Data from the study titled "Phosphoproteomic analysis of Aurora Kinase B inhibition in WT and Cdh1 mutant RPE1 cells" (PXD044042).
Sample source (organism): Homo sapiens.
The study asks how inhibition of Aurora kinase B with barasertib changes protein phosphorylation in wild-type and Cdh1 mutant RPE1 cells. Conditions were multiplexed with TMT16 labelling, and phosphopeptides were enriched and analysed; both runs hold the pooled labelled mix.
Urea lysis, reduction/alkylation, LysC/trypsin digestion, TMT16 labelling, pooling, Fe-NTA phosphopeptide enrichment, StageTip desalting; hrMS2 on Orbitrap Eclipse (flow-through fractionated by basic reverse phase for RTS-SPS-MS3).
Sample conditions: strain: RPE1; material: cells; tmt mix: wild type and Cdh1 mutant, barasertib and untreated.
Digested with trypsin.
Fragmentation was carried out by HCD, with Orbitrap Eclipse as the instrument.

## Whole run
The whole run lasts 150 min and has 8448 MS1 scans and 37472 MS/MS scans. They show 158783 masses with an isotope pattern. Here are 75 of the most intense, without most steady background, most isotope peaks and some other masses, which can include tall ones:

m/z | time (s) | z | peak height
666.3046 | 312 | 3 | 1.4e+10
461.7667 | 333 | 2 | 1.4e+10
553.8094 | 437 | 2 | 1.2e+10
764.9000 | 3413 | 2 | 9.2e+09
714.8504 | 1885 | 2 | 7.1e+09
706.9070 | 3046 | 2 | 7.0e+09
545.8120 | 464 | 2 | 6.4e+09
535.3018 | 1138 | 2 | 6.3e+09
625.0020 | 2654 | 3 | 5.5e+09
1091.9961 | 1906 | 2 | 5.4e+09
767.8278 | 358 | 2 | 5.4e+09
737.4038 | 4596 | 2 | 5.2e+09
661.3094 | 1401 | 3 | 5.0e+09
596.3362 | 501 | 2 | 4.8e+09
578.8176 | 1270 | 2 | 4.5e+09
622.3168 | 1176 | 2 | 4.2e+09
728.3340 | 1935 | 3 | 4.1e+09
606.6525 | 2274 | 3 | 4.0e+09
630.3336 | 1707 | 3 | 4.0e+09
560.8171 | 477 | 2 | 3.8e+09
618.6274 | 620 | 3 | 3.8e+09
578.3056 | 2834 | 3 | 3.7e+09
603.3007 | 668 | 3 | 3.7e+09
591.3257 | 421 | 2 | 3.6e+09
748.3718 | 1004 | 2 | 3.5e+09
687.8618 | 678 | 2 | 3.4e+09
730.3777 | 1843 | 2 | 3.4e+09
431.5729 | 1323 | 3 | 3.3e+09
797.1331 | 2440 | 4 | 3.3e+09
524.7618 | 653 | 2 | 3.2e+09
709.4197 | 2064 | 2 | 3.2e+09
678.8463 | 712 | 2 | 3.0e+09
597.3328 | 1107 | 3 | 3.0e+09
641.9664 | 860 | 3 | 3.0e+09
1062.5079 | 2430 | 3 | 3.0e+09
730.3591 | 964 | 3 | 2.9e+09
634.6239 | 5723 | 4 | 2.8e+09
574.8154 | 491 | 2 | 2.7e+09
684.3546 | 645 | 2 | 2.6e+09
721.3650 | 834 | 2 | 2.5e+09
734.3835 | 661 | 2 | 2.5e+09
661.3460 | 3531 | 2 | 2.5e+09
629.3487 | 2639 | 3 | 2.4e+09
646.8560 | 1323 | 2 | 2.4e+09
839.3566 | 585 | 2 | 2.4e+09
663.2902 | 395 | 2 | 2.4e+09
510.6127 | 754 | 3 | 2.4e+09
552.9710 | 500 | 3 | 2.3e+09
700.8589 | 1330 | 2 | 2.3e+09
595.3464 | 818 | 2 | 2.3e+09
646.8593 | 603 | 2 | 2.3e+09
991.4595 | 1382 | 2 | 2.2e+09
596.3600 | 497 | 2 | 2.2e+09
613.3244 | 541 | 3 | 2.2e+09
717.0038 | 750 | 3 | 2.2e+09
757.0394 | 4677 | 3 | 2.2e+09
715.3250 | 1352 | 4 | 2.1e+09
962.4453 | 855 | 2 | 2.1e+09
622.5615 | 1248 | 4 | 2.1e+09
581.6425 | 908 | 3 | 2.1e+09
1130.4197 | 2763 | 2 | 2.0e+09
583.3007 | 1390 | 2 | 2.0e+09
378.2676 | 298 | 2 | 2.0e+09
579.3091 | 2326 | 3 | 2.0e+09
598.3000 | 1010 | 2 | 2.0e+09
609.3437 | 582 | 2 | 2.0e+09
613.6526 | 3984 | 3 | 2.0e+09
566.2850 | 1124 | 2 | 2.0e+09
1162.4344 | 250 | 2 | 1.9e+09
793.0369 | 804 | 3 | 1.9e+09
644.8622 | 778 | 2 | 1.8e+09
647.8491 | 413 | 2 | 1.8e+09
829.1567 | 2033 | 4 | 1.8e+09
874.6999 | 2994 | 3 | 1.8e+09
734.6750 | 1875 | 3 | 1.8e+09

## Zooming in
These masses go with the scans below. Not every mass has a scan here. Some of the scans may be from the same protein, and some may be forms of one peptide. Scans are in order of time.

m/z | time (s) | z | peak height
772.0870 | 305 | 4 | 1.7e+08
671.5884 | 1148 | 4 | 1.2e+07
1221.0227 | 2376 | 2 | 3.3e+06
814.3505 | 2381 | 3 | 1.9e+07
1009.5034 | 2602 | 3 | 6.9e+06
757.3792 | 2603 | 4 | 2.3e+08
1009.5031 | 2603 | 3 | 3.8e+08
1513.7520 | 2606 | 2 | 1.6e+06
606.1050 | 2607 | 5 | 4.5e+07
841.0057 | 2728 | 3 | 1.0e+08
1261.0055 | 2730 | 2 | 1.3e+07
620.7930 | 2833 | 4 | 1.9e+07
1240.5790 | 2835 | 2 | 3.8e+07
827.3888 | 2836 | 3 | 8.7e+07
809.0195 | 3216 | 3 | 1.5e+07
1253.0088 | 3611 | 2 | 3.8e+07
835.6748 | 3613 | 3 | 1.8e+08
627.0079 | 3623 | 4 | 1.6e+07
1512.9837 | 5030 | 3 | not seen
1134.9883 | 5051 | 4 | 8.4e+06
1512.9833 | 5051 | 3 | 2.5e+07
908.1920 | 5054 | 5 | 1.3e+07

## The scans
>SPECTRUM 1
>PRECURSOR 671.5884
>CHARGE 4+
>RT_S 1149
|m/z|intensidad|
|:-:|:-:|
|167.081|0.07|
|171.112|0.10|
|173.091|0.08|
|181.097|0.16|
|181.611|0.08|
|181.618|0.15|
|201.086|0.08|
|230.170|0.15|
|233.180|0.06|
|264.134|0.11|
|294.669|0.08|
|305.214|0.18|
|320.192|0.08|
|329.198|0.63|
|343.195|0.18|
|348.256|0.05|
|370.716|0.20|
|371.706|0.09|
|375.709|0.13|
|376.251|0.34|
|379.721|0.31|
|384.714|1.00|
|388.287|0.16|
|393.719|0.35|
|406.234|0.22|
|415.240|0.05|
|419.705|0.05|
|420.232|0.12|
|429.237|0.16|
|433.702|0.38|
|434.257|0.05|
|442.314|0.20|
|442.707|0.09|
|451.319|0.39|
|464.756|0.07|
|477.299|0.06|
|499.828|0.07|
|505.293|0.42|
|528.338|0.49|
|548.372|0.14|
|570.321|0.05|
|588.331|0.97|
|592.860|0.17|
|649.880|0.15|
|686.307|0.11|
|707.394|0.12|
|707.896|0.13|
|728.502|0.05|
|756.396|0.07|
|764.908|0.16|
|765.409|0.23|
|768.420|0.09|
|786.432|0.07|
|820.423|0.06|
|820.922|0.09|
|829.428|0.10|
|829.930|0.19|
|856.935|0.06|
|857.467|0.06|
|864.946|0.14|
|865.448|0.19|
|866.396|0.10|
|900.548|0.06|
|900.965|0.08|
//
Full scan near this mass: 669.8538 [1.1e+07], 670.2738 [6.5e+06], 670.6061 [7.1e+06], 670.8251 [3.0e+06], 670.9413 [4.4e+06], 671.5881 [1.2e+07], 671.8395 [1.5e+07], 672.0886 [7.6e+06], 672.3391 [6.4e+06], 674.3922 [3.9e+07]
Peak labels:
y1 +K[TMTpro]	451.319
y2²⁺ +K[TMTpro]	442.314
y3²⁺ +D	499.828
y4²⁺ +G	528.338
y5²⁺ +E	592.860
y6²⁺ +N	649.880
y7²⁺ +D	707.394
y8²⁺ +D	764.908
y9²⁺ +E	829.428
y10²⁺ +A	864.946
b1 +[TMTpro]-A	376.251
b2 +E	505.293
b3 +T[Phospho]	686.307
y8-NH3²⁺	756.396
y9-H2O²⁺	820.423
y9-NH3²⁺	820.922
b3-H3PO4	588.331
b5-H3PO4	786.432
b5-H2O	866.396
b6-H3PO4	857.467
a1	348.256
a2	477.299
intact tag	305.214
y7²⁺+i	707.896
y8²⁺+i	765.409
y10²⁺+i	865.448
Matches: {"[TMTpro]-AET[Phospho]PTAAEDDNEGDK[TMTpro]K[TMTpro]": "high"}

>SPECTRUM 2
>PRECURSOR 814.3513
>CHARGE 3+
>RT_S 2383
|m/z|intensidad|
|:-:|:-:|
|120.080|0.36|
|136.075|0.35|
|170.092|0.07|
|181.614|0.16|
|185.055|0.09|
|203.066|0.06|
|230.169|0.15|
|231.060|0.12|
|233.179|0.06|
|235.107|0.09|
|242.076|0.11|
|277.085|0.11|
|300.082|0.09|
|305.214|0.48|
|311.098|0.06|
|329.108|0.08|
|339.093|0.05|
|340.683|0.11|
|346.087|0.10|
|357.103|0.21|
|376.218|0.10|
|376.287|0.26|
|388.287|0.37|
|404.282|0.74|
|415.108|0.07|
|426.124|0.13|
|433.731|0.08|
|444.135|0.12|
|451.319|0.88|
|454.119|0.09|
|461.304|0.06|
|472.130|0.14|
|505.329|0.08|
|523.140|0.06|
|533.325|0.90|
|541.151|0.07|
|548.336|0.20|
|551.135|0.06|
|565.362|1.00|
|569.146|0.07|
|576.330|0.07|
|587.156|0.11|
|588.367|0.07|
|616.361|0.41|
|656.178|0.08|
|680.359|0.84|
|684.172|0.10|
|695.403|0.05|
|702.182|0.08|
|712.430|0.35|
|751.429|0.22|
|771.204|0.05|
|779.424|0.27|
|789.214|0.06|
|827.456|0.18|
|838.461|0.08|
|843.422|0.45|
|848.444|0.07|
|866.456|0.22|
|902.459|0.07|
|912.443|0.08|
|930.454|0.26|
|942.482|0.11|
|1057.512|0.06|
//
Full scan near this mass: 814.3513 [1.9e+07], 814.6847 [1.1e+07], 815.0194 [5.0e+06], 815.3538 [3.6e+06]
Peak labels:
y1 +K[TMTpro]	451.319
y2 +N	565.362
y3 +F	712.430
y4 +D	827.456
y5 +D	942.482
y6 +D	1057.512
b1 +[TMTpro]-V	404.282
b2 +E	533.325
b3 +M[Oxidation]	680.359
b4 +Y	843.422
b5 +S	930.454
y2-NH3	548.336
y3-NH3	695.403
b3-CH4SO	616.361
b4-CH4SO	779.424
b5-CH4SO	866.456
b5-H2O	912.443
a1	376.287
a2	505.329
a5	902.459
int(DD-CO)	203.066
int(DD)	231.060
int(EM[Oxidation])	277.085
int(DDD)	346.087
imm F	120.080
imm Y	136.075
intact tag	305.214
Matches: {"[TMTpro]-VEM[Oxidation]YSGS[Phospho]DDDDDFNK[TMTpro]": "fairly high"}

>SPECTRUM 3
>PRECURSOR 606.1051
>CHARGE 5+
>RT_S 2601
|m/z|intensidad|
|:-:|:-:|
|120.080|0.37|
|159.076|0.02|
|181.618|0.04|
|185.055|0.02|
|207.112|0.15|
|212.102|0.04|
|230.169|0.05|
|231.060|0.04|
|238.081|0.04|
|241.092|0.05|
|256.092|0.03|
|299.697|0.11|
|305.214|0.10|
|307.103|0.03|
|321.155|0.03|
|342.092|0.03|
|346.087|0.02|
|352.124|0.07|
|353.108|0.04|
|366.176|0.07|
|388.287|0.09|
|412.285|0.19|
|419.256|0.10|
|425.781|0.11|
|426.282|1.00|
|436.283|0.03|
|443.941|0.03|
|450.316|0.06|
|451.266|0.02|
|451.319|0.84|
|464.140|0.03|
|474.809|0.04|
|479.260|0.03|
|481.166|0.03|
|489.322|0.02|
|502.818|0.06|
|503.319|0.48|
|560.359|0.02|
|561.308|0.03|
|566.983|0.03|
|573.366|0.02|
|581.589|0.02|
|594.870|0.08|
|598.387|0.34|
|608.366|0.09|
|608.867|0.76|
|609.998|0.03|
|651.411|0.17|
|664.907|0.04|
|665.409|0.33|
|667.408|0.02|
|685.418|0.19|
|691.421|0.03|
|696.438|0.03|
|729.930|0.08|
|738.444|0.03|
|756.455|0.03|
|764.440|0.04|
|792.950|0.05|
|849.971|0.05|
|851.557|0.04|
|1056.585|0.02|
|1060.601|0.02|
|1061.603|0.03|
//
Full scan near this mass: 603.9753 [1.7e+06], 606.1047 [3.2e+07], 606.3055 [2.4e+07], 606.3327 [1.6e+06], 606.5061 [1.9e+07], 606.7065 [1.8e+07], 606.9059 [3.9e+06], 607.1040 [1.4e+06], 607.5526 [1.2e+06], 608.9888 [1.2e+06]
Peak labels:
y1 +K[TMTpro]	451.319
y2 +F	598.387
y2²⁺	299.697
y3 +S	685.418
y4 +A	756.455
b1 +[TMTpro]-N	419.256
b2 +K[TMTpro]	851.557
b2²⁺	426.282
b3²⁺ +P	474.809
b4²⁺ +G	503.319
b6²⁺ +PN	608.867
b7²⁺ +I	665.409
b8²⁺ +E	729.930
y3-H2O	667.408
y4-H2O	738.444
b9-H3PO4²⁺	764.440
b10-H3PO4²⁺	792.950
b11-H3PO4²⁺	849.971
int(AS)	159.076
int(PN)	212.102
int(DD)	231.060
int(DDD)	346.087
int(PGPN)	366.176
int(PGPNI)	479.260
imm F	120.080
intact tag	305.214
Matches: {"[TMTpro]-NK[TMTpro]PGPNIES[Phospho]GNEDDDASFK[TMTpro]": "high"}

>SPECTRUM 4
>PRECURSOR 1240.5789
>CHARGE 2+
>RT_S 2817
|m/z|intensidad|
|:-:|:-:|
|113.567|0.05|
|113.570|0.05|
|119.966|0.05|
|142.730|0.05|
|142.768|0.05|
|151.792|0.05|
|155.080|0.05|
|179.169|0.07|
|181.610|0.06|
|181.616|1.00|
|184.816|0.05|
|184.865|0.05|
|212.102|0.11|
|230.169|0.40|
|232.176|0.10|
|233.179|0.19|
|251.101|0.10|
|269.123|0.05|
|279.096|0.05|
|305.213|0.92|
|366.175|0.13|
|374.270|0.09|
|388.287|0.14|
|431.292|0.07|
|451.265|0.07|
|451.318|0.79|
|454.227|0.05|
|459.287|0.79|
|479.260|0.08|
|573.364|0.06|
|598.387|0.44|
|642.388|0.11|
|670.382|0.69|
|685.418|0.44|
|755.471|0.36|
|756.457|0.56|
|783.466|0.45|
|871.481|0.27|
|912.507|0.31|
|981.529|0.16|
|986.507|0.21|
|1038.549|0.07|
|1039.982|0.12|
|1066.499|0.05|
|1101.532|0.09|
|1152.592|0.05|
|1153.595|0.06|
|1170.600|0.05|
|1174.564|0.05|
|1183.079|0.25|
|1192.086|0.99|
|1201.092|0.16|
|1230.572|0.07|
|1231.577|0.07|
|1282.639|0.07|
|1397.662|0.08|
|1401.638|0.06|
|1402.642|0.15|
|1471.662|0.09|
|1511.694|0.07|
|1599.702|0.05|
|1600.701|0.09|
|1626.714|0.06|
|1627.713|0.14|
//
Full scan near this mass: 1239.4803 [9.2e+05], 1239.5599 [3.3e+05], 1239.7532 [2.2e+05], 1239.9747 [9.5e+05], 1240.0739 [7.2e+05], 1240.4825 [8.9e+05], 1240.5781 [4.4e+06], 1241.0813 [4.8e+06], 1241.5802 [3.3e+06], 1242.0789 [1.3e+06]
Relative to scan 3, this peptide measures about 546.35 Da lighter. The peaks in common include that scan's y1, y2, y3 and y4.
Peak labels:
y1 +K[TMTpro]	451.318
y2 +F	598.387
y3 +S	685.418
y4 +A	756.457
y5 +D	871.481
y6 +D	986.507
y7 +D	1101.532
y8 +E	1230.572
y10 +GN	1401.638
b2 +[TMTpro]-PG	459.287
b4 +PN	670.382
b5 +I	783.466
b6 +E	912.507
y12-H3PO4	1599.702
b7-H3PO4	981.529
b8-H3PO4	1038.549
b9-H3PO4	1152.592
b12-H3PO4	1511.694
b13-H3PO4	1626.714
a1	374.270
a2	431.292
a4	642.388
a5	755.471
parent-H2O²⁺	1231.577
int(GP)	155.080
int(PN)	212.102
int(GPN)	269.123
int(PNIE)	454.227
intact tag	305.213
b9-H3PO4+i	1153.595
y12-H3PO4+i	1600.701
Matches: {"[TMTpro]-PGPNIES[Phospho]GNEDDDASFK[TMTpro]": "high"}

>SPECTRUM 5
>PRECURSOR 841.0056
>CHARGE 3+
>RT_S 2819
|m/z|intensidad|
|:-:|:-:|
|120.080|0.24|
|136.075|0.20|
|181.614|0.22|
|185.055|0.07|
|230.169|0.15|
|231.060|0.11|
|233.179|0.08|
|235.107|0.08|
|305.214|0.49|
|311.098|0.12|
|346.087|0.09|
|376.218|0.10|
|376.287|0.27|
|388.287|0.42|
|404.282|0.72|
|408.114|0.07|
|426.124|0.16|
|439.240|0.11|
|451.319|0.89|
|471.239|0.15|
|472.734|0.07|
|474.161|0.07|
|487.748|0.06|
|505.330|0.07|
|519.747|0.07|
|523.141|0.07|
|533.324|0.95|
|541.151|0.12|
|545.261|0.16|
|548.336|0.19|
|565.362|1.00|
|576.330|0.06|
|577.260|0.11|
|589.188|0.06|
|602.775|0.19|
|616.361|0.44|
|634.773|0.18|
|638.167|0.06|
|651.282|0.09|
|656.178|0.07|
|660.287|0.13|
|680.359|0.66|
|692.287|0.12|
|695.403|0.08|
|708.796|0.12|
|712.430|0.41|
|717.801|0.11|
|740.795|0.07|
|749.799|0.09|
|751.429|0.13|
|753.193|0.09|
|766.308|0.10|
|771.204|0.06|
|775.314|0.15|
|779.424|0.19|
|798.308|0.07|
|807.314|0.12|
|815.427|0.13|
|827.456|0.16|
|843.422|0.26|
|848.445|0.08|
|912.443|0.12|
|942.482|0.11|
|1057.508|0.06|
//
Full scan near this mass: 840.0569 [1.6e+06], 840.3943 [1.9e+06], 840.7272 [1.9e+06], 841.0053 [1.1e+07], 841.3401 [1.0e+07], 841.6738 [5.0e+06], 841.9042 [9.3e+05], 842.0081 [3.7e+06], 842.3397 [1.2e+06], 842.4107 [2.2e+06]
Relative to scan 2, this peptide measures about 79.96 Da heavier. The peaks in common include scan 2's b3, b4, y1, y2, y3, y4, y5 and y6.
Peak labels:
y1 +K[TMTpro]	451.319
y2 +N	565.362
y3 +F	712.430
y4 +D	827.456
y5 +D	942.482
y6 +D	1057.508
b1 +[TMTpro]-V	404.282
b2 +E	533.324
b3 +M[Oxidation]	680.359
b4 +Y	843.422
y2-NH3	548.336
y3-NH3	695.403
b3-CH4SO	616.361
b4-CH4SO	779.424
b5-H3PO4	912.443
a1	376.287
a2	505.330
a4	815.427
int(DD)	231.060
int(DDD)	346.087
imm F	120.080
imm Y	136.075
intact tag	305.214
Matches: {"[TMTpro]-VEM[Oxidation]YS[Phospho]GS[Phospho]DDDDDFNK[TMTpro]": "high"}

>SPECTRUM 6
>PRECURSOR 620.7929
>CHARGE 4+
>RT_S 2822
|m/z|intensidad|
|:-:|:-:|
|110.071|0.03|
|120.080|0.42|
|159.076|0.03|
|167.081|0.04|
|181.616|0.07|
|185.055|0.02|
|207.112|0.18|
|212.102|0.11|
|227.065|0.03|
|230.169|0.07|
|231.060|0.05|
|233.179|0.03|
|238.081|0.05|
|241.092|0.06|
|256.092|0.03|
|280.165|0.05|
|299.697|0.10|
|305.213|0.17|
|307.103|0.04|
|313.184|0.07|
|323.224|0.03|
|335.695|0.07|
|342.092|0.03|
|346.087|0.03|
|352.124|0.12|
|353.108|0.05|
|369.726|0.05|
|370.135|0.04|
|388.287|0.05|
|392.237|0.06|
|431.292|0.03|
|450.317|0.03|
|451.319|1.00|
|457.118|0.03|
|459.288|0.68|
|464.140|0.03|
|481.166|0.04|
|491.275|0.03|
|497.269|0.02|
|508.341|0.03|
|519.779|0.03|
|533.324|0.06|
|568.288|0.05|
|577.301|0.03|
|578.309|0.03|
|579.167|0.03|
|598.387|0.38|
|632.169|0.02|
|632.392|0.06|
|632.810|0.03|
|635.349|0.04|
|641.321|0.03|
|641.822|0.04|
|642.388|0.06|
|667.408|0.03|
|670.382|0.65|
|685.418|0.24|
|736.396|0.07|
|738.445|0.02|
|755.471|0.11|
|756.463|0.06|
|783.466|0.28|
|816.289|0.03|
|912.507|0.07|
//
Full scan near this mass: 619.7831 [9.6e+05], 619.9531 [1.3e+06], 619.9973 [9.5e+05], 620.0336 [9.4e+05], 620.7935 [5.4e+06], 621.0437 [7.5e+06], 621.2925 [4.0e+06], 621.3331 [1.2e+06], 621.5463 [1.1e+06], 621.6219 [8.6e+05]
Same neutral mass as scan 4, in a different charge state and at about the same time. Recurring here: scan 4's b2, b4, b5, b6, y1, y2 and y3.
Peak labels:
y1 +K[TMTpro]	451.319
y2 +F	598.387
y2²⁺	299.697
y3 +S	685.418
b2 +[TMTpro]-PG	459.288
b4 +PN	670.382
b5 +I	783.466
b6 +E	912.507
y3-H2O	667.408
y4-H2O	738.445
y4-H2O²⁺	369.726
a2	431.292
a4	642.388
a5	755.471
int(AS)	159.076
int(PN)	212.102
int(DD)	231.060
int(DDD)	346.087
imm F	120.080
intact tag	305.213
Matches: {"[TMTpro]-PGPNIES[Phospho]GNEDDDASFK[TMTpro]": "high"}

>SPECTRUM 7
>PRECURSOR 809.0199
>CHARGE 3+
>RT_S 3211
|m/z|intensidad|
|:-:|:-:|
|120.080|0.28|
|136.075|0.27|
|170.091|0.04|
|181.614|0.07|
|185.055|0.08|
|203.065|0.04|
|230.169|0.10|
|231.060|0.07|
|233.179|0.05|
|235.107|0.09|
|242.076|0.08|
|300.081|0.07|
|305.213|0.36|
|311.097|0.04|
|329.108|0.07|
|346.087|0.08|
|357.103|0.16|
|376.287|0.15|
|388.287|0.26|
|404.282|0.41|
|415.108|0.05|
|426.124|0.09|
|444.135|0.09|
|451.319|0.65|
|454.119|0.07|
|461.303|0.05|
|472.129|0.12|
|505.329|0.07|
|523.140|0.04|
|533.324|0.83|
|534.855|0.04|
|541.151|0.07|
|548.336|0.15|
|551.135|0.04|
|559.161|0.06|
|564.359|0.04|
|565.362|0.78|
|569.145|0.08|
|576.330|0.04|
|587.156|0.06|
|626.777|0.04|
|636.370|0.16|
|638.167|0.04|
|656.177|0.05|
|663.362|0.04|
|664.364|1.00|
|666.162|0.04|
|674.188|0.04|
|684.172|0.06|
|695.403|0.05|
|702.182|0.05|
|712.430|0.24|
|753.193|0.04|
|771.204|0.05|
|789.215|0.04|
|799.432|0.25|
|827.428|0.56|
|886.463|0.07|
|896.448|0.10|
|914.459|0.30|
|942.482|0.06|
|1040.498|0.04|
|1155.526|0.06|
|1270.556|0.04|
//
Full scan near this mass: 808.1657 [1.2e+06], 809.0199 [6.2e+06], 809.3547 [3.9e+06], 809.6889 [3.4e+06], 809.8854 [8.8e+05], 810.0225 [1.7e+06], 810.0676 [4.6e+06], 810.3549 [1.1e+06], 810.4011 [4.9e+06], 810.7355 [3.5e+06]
Relative to scan 2, the neutral mass is about 15.99 Da lighter. Recurring here: scan 2's b1, b2, y1, y2, y3 and y5. Moved by the same mass: scan 2's b3 to 664.364, b4 to 827.428, b5 to 914.459.
Peak labels:
y1 +K[TMTpro]	451.319
y2 +N	565.362
y3 +F	712.430
y5 +DD	942.482
b1 +[TMTpro]-V	404.282
b2 +E	533.324
b3 +M	664.364
b4 +Y	827.428
b5 +S	914.459
y2-NH3	548.336
y3-NH3	695.403
b5-H2O	896.448
b7-H3PO4	1040.498
b8-H3PO4	1155.526
b9-H3PO4	1270.556
a1	376.287
a2	505.329
a3	636.370
a4	799.432
a5	886.463
int(DD-CO)	203.065
int(DD)	231.060
int(DDD)	346.087
imm F	120.080
imm Y	136.075
intact tag	305.213
Matches: {"[TMTpro]-VEMYSGS[Phospho]DDDDDFNK[TMTpro]": "high"}

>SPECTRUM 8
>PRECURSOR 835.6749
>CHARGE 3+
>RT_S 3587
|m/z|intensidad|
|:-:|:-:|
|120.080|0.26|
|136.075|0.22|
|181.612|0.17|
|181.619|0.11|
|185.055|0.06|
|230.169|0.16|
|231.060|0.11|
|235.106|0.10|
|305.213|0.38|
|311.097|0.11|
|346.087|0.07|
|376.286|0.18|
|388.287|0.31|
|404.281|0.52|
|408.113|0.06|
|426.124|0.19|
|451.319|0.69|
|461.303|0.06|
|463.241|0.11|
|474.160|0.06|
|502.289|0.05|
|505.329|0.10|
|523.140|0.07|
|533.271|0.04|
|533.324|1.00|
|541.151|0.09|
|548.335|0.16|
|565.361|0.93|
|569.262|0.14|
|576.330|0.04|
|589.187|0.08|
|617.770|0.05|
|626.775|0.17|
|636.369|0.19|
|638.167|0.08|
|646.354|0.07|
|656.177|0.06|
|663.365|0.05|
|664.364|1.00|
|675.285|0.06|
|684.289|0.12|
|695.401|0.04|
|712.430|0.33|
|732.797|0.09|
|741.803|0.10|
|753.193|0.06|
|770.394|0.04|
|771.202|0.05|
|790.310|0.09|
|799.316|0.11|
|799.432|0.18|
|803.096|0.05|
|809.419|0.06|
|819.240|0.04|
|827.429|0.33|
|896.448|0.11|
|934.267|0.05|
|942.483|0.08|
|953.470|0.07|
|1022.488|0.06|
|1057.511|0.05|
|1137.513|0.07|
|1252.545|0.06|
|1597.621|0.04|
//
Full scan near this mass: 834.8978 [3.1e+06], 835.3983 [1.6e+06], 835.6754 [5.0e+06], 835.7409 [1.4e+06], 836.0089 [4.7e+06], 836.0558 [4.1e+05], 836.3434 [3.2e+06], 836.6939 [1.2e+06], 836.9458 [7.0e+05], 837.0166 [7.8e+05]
Compared with scan 7, the neutral mass is about 79.96 Da heavier. Shared peaks include scan 7's b1, b2, b3, b4, y1, y2, y3 and y5.
Peak labels:
y1 +K[TMTpro]	451.319
y2 +N	565.361
y3 +F	712.430
y5 +DD	942.483
y6 +D	1057.511
b1 +[TMTpro]-V	404.281
b2 +E	533.324
b3 +M	664.364
b4 +Y	827.429
y2-NH3	548.335
y3-NH3	695.401
b3-H2O	646.354
b4-H2O	809.419
b5-H3PO4	896.448
b6-H3PO4	953.470
a1	376.286
a2	505.329
a3	636.369
a4	799.432
int(DD)	231.060
int(DDD)	346.087
imm F	120.080
imm Y	136.075
intact tag	305.213
Matches: {"[TMTpro]-VEMYS[Phospho]GS[Phospho]DDDDDFNK[TMTpro]": "high"}

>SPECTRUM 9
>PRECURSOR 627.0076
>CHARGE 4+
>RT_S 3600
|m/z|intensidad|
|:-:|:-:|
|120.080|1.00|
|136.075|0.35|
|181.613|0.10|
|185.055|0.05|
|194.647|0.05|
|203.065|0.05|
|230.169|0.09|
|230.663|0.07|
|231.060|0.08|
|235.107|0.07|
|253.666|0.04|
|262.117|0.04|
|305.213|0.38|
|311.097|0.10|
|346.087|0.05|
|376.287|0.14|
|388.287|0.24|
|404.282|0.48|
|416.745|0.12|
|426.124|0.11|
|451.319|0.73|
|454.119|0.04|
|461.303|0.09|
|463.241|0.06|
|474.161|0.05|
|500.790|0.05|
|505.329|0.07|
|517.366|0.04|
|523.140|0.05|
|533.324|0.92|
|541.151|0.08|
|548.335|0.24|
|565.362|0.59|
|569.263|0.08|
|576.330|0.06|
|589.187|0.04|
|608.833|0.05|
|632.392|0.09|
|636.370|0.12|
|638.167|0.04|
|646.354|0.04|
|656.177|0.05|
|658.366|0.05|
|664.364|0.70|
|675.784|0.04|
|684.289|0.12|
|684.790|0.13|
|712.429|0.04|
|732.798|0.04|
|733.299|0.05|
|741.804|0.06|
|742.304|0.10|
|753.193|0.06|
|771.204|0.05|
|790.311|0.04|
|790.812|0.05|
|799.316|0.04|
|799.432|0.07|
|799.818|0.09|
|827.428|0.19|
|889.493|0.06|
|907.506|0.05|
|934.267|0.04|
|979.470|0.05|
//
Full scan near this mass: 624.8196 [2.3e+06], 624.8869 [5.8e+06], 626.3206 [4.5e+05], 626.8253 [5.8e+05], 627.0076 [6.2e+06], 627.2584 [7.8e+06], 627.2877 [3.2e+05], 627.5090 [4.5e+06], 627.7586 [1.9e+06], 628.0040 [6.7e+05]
The same neutral mass as scan 8, at another charge and at about the same time. Shared peaks include that scan's b1, b2, b3, b4, y1, y2 and y3.
Peak labels:
y1 +K[TMTpro]	451.319
y2 +N	565.362
y3 +F	712.429
b1 +[TMTpro]-V	404.282
b2 +E	533.324
b3 +M	664.364
b4 +Y	827.428
y2-NH3	548.335
y11-H3PO4²⁺	790.812
b3-H2O	646.354
a1	376.287
a2	505.329
a3	636.370
a4	799.432
int(DD-CO)	203.065
int(DD)	231.060
int(FN)	262.117
int(DDD)	346.087
imm F	120.080
imm Y	136.075
intact tag	305.213
Matches: {"[TMTpro]-VEMYS[Phospho]GS[Phospho]DDDDDFNK[TMTpro]": "high"}

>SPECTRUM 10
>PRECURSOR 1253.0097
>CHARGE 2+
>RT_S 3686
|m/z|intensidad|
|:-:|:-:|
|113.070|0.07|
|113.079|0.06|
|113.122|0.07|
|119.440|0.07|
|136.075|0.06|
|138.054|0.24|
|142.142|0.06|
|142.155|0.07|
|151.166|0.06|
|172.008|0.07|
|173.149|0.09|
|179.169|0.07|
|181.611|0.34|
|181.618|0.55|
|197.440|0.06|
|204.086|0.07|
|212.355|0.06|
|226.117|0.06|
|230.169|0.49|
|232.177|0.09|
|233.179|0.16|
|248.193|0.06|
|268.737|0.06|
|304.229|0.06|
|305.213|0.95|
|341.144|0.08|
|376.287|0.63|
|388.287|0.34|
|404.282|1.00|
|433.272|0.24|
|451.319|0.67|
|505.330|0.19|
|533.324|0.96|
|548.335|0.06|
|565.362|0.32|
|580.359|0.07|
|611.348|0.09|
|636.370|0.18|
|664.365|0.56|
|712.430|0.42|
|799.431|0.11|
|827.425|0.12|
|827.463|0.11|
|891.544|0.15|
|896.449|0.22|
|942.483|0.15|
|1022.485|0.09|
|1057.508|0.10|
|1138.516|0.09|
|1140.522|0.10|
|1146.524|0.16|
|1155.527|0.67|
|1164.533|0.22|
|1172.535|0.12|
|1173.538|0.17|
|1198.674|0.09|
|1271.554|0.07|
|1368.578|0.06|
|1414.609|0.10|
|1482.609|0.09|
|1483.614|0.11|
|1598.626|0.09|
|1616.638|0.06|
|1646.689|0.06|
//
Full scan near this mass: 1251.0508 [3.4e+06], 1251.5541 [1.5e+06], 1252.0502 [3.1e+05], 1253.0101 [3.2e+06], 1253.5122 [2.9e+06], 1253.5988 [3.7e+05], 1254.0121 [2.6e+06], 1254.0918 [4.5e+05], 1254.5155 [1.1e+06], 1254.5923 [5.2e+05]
Same neutral mass as scan 8, in a different charge state, but 2 min later. The peaks in common include that scan's b2, b3, b4, y1, y2, y3, y5 and y6.
Peak labels:
y1 +K[TMTpro]	451.319
y2 +N	565.362
y3 +F	712.430
y4 +D	827.463
y5 +D	942.483
y6 +D	1057.508
y7 +D	1172.535
b1 +[TMTpro]-V	404.282
b2 +E	533.324
b3 +M	664.365
b4 +Y	827.425
y2-NH3	548.335
b5-H3PO4	896.449
a1	376.287
a2	505.330
a3	636.370
a4	799.431
imm Y	136.075
intact tag	305.213
y7+i	1173.538
Matches: {"[TMTpro]-VEMYS[Phospho]GS[Phospho]DDDDDFNK[TMTpro]": "high"}

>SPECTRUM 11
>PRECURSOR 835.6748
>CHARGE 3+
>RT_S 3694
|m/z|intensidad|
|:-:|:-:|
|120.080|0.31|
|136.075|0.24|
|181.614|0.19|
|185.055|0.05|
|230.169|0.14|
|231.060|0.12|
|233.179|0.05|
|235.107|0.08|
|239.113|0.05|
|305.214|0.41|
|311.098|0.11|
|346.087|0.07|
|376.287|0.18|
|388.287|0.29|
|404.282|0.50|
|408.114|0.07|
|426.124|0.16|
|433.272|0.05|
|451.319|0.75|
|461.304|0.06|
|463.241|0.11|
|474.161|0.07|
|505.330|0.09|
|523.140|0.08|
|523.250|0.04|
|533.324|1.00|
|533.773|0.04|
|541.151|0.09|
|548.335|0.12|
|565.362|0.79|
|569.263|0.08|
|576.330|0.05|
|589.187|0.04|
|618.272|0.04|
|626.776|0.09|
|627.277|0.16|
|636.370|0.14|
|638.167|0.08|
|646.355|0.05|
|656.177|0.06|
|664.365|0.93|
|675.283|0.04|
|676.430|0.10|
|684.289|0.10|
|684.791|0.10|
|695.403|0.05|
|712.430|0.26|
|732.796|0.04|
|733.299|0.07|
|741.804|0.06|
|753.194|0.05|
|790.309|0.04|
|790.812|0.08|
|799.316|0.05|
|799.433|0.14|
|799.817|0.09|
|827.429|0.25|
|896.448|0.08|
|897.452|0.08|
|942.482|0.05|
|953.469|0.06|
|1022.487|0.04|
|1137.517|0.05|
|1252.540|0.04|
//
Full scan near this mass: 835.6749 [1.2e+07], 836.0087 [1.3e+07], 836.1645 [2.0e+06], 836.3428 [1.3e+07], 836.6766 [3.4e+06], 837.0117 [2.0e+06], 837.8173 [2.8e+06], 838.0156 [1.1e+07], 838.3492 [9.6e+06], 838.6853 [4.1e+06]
The same precursor as scan 8, but 2 min later. Recurring here: scan 8's b1, b2, b3, b4, y1, y2, y3 and y5.
Peak labels:
y1 +K[TMTpro]	451.319
y2 +N	565.362
y3 +F	712.430
y5 +DD	942.482
b1 +[TMTpro]-V	404.282
b2 +E	533.324
b3 +M	664.365
b4 +Y	827.429
y2-NH3	548.335
y3-NH3	695.403
y11-H3PO4²⁺	790.812
b3-H2O	646.355
b5-H3PO4	896.448
b6-H3PO4	953.469
a1	376.287
a2	505.330
a3	636.370
a4	799.433
int(DD)	231.060
int(DDD)	346.087
imm F	120.080
imm Y	136.075
intact tag	305.214
b5-H3PO4+i	897.452
Matches: {"[TMTpro]-VEMYS[Phospho]GS[Phospho]DDDDDFNK[TMTpro]": "high"}

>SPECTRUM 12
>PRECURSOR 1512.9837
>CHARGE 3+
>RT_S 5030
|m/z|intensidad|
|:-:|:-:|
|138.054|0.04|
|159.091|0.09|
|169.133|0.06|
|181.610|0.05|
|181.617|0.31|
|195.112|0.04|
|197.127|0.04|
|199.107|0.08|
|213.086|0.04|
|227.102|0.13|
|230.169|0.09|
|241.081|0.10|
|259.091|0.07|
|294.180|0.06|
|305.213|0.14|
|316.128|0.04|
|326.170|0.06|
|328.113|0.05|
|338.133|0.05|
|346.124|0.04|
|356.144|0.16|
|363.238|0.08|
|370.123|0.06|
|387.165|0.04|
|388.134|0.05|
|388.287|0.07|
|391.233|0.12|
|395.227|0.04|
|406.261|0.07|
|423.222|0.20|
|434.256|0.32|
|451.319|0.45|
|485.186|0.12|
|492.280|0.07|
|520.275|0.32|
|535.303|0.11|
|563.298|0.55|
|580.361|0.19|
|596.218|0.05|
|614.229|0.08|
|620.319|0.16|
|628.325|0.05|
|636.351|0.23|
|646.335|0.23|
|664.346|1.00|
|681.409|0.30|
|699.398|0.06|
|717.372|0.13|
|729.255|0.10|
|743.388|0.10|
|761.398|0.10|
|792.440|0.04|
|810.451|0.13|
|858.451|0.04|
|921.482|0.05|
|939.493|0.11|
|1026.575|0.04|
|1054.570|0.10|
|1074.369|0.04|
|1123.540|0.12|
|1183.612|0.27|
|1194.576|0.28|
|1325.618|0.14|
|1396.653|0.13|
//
Peak labels:
y1 +K[TMTpro]	451.319
y2 +E	580.361
y3 +T	681.409
y4 +E	810.451
y5 +E	939.493
b1 +[TMTpro]-E	434.256
b2 +E	563.298
b3 +T	664.346
b4 +P	761.398
b5 +P	858.451
b7 +PV	1054.570
b8 +E	1183.612
y4-H2O	792.440
y5-H2O	921.482
y7-H3PO4	1123.540
y8-H3PO4	1194.576
y9-H3PO4	1325.618
y10-H3PO4	1396.653
b3-H2O	646.335
b4-H2O	743.388
a1	406.261
a2	535.303
a3	636.351
a7	1026.575
int(PV-CO)	169.133
int(PP)	195.112
int(PV)	197.127
int(TP)	199.107
int(EP)	227.102
int(EE-H2O)	241.081
int(EE)	259.091
int(PPV)	294.180
int(WE)	316.128
int(PVE)	326.170
int(EDT-H2O)	328.113
int(EPE-H2O)	338.133
int(EDT)	346.124
int(EPE)	356.144
int(EEE-H2O)	370.123
int(WEA)	387.165
int(EEE)	388.134
int(PPPV)	391.233
int(PPVE)	423.222
int(EPEE)	485.186
int(PPPVE)	520.275
int(PEEEE)	614.229
int(PEEEED)	729.255
imm W	159.091
intact tag	305.213
Matches: {"[TMTpro]-EETPPPVEPEEEEDTEDAGLDDWEAMAS[Phospho]DEETEK[TMTpro]": "fairly high"}

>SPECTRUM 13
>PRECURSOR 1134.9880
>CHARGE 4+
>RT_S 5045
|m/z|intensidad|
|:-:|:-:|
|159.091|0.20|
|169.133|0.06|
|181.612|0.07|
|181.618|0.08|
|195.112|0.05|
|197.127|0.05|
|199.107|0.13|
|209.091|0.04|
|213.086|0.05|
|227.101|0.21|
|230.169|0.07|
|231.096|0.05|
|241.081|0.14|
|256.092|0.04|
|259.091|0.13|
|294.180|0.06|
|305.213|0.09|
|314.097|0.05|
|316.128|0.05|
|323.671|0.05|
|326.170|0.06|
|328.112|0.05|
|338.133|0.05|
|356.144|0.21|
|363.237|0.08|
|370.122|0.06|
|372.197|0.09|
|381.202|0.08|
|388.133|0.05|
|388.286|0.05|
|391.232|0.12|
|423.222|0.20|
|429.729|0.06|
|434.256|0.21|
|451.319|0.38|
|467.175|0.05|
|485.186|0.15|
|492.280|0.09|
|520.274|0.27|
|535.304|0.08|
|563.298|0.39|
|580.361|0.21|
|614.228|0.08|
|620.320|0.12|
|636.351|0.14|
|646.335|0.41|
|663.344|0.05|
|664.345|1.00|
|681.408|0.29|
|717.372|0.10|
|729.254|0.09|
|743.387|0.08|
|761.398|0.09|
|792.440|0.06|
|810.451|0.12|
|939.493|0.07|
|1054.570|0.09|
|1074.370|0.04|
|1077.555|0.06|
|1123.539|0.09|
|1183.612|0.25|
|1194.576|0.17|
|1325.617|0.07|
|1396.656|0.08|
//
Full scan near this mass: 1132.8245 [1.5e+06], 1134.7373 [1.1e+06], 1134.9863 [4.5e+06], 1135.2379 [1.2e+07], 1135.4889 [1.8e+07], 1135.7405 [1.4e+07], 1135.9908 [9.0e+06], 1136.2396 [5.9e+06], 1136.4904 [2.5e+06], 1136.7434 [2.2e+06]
The same neutral mass as scan 12, at another charge and at about the same time. Recurring here: scan 12's b4, b7, b8, y1, y2, y3, y4 and y5.
Peak labels:
y1 +K[TMTpro]	451.319
y2 +E	580.361
y3 +T	681.408
y4 +E	810.451
y5 +E	939.493
b1 +[TMTpro]-E	434.256
b2 +E	563.298
b3 +T	664.345
b4 +P	761.398
b7 +PPV	1054.570
b8 +E	1183.612
y4-H2O	792.440
y7-H3PO4	1123.539
y8-H3PO4	1194.576
y9-H3PO4	1325.617
y10-H3PO4	1396.656
b3-H2O	646.335
b4-H2O	743.387
a2	535.304
a3	636.351
int(PV-CO)	169.133
int(PP)	195.112
int(PV)	197.127
int(TP)	199.107
int(EP-H2O)	209.091
int(ET-H2O)	213.086
int(EP)	227.101
int(ET)	231.096
int(EE-H2O)	241.081
int(EE)	259.091
int(PPV)	294.180
int(WE)	316.128
int(PVE)	326.170
int(EPE-H2O)	338.133
int(EPE)	356.144
int(EEE-H2O)	370.122
int(EEE)	388.133
int(PPPV)	391.232
int(PPVE)	423.222
int(EPEE)	485.186
int(PPPVE)	520.274
int(PEEEE)	614.228
int(PEEEED)	729.254
imm W	159.091
intact tag	305.213
Matches: {"[TMTpro]-EETPPPVEPEEEEDTEDAGLDDWEAMAS[Phospho]DEETEK[TMTpro]": "fairly high"}

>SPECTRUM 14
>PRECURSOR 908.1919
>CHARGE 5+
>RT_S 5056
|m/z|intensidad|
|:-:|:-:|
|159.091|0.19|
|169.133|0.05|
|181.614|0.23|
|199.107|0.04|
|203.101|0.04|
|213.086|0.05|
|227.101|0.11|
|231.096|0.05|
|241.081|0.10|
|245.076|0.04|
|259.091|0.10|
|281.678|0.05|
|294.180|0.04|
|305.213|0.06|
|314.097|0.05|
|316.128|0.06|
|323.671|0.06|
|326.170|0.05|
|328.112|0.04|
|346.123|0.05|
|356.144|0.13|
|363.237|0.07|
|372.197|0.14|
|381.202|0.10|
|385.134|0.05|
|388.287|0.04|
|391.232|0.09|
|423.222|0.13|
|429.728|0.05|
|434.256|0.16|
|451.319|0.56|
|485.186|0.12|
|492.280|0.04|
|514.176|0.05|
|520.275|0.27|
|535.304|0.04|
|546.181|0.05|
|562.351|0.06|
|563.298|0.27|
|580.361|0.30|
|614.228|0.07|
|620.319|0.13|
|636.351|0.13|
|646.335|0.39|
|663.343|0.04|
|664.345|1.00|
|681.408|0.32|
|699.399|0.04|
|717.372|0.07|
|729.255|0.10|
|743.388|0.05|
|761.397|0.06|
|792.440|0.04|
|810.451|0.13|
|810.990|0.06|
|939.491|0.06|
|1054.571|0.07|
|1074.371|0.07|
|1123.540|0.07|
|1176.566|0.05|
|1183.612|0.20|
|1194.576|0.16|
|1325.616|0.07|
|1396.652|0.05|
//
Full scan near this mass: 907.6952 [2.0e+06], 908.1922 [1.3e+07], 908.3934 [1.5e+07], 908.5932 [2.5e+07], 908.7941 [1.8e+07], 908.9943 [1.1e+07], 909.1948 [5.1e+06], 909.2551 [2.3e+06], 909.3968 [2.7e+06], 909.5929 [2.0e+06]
The same neutral mass as scan 13, at another charge and at about the same time. Recurring here: scan 13's b4, b7, b8, y1, y2, y3, y4 and y5.
Peak labels:
y1 +K[TMTpro]	451.319
y2 +E	580.361
y3 +T	681.408
y4 +E	810.451
y5 +E	939.491
b1 +[TMTpro]-E	434.256
b2 +E	563.298
b3 +T	664.345
b4 +P	761.397
b7 +PPV	1054.571
b8 +E	1183.612
y2-H2O	562.351
y2-H2O²⁺	281.678
y4-H2O	792.440
y7-H3PO4	1123.540
y8-H3PO4	1194.576
y9-H3PO4	1325.616
y10-H3PO4	1396.652
b3-H2O	646.335
b4-H2O	743.388
a2	535.304
a3	636.351
int(TP)	199.107
int(ET-CO)	203.101
int(ET-H2O)	213.086
int(EP)	227.101
int(ET)	231.096
int(EE-H2O)	241.081
int(ED)	245.076
int(EE)	259.091
int(PPV)	294.180
int(WE)	316.128
int(PVE)	326.170
int(EDT-H2O)	328.112
int(EDT)	346.123
int(EPE)	356.144
int(PPPV)	391.232
int(PPVE)	423.222
int(EPEE)	485.186
int(PPPVE)	520.275
int(DDWE)	546.181
int(PEEEE)	614.228
int(PEEEED)	729.255
imm W	159.091
intact tag	305.213
Matches: {"[TMTpro]-EETPPPVEPEEEEDTEDAGLDDWEAMAS[Phospho]DEETEK[TMTpro]": "fairly high"}

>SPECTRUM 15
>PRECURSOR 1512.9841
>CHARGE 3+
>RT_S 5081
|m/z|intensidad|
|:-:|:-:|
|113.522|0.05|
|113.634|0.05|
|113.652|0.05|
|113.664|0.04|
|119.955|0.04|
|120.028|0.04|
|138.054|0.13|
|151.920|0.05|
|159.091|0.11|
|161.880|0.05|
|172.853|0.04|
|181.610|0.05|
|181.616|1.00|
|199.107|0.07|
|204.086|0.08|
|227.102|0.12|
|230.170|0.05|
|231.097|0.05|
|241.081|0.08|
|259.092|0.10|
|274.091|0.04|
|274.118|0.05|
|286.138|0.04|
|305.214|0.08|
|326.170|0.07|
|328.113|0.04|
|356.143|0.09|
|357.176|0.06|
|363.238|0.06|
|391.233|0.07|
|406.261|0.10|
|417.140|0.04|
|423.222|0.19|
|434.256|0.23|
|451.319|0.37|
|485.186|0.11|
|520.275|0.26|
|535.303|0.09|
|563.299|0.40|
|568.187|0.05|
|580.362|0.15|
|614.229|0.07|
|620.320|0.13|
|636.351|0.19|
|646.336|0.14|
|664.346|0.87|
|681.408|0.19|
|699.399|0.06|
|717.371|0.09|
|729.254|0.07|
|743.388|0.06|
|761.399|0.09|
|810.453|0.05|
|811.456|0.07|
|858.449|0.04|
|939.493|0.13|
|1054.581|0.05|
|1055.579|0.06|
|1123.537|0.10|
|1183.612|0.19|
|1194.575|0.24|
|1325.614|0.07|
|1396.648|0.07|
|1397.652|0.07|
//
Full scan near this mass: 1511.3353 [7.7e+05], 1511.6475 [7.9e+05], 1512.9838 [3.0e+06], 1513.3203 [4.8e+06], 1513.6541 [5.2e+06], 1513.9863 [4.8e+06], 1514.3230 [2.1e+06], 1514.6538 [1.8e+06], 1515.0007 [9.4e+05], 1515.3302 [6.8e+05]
Same precursor as scan 12. Shared peaks include that scan's b5, b7, b8, y1, y2, y3, y4 and y5.
Peak labels:
y1 +K[TMTpro]	451.319
y2 +E	580.362
y3 +T	681.408
y4 +E	810.453
y5 +E	939.493
b1 +[TMTpro]-E	434.256
b2 +E	563.299
b3 +T	664.346
b4 +P	761.399
b5 +P	858.449
b7 +PV	1054.581
b8 +E	1183.612
y7-H3PO4	1123.537
y8-H3PO4	1194.575
y9-H3PO4	1325.614
y10-H3PO4	1396.648
b3-H2O	646.336
b4-H2O	743.388
a1	406.261
a2	535.303
a3	636.351
int(TP)	199.107
int(EP)	227.102
int(ET)	231.097
int(EE-H2O)	241.081
int(EE)	259.092
int(GLD)	286.138
int(PVE)	326.170
int(EPE)	356.143
int(DAGL)	357.176
int(PPPV)	391.233
int(DDW)	417.140
int(PPVE)	423.222
int(EPEE)	485.186
int(PPPVE)	520.275
int(PEEEE)	614.229
int(PEEEED)	729.254
imm W	159.091
intact tag	305.214
b7+i	1055.579
y10-H3PO4+i	1397.652
Matches: {"[TMTpro]-EETPPPVEPEEEEDTEDAGLDDWEAMAS[Phospho]DEETEK[TMTpro]": "fairly high"}

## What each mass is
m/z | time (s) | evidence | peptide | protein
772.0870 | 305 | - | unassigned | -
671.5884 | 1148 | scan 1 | [TMTpro]-AET[Phospho]PTAAEDDNEGDK[TMTpro]K[TMTpro] | EIF5B
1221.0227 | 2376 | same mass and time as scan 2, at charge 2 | [TMTpro]-VEM[Oxidation]YSGS[Phospho]DDDDDFNK[TMTpro] | EIF5B
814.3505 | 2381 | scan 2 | [TMTpro]-VEM[Oxidation]YSGS[Phospho]DDDDDFNK[TMTpro] | EIF5B
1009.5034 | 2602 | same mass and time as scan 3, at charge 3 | [TMTpro]-NK[TMTpro]PGPNIES[Phospho]GNEDDDASFK[TMTpro] | EIF5B
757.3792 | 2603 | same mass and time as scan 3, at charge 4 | [TMTpro]-NK[TMTpro]PGPNIES[Phospho]GNEDDDASFK[TMTpro] | EIF5B
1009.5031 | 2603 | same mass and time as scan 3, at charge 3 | [TMTpro]-NK[TMTpro]PGPNIES[Phospho]GNEDDDASFK[TMTpro] | EIF5B
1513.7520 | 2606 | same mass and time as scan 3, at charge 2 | [TMTpro]-NK[TMTpro]PGPNIES[Phospho]GNEDDDASFK[TMTpro] | EIF5B
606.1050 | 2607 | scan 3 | [TMTpro]-NK[TMTpro]PGPNIES[Phospho]GNEDDDASFK[TMTpro] | EIF5B
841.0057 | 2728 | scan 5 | [TMTpro]-VEM[Oxidation]YS[Phospho]GS[Phospho]DDDDDFNK[TMTpro] | EIF5B
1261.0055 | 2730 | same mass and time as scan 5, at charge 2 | [TMTpro]-VEM[Oxidation]YS[Phospho]GS[Phospho]DDDDDFNK[TMTpro] | EIF5B
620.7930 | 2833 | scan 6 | [TMTpro]-PGPNIES[Phospho]GNEDDDASFK[TMTpro] | EIF5B
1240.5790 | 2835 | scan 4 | [TMTpro]-PGPNIES[Phospho]GNEDDDASFK[TMTpro] | EIF5B
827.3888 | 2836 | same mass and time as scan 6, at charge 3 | [TMTpro]-PGPNIES[Phospho]GNEDDDASFK[TMTpro] | EIF5B
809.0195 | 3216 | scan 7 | [TMTpro]-VEMYSGS[Phospho]DDDDDFNK[TMTpro] | EIF5B
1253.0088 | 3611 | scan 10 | [TMTpro]-VEMYS[Phospho]GS[Phospho]DDDDDFNK[TMTpro] | EIF5B
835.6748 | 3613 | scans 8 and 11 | [TMTpro]-VEMYS[Phospho]GS[Phospho]DDDDDFNK[TMTpro] | EIF5B
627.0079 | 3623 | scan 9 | [TMTpro]-VEMYS[Phospho]GS[Phospho]DDDDDFNK[TMTpro] | EIF5B
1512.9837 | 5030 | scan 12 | [TMTpro]-EETPPPVEPEEEEDTEDAGLDDWEAMAS[Phospho]DEETEK[TMTpro] | EIF5B
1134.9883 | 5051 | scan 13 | [TMTpro]-EETPPPVEPEEEEDTEDAGLDDWEAMAS[Phospho]DEETEK[TMTpro] | EIF5B
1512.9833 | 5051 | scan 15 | [TMTpro]-EETPPPVEPEEEEDTEDAGLDDWEAMAS[Phospho]DEETEK[TMTpro] | EIF5B
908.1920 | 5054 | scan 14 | [TMTpro]-EETPPPVEPEEEEDTEDAGLDDWEAMAS[Phospho]DEETEK[TMTpro] | EIF5B

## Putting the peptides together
- Scans 1, 2, 3, 4, 5, 6, 7, 8, 9, 10, 11, 12, 13, 14 and 15: 5 peptides of Eukaryotic translation initiation factor 5B (EIF5B, O60841). These scans cover residues 131-145, 206-224, 299-314 and 484-517 of its 1220 residues.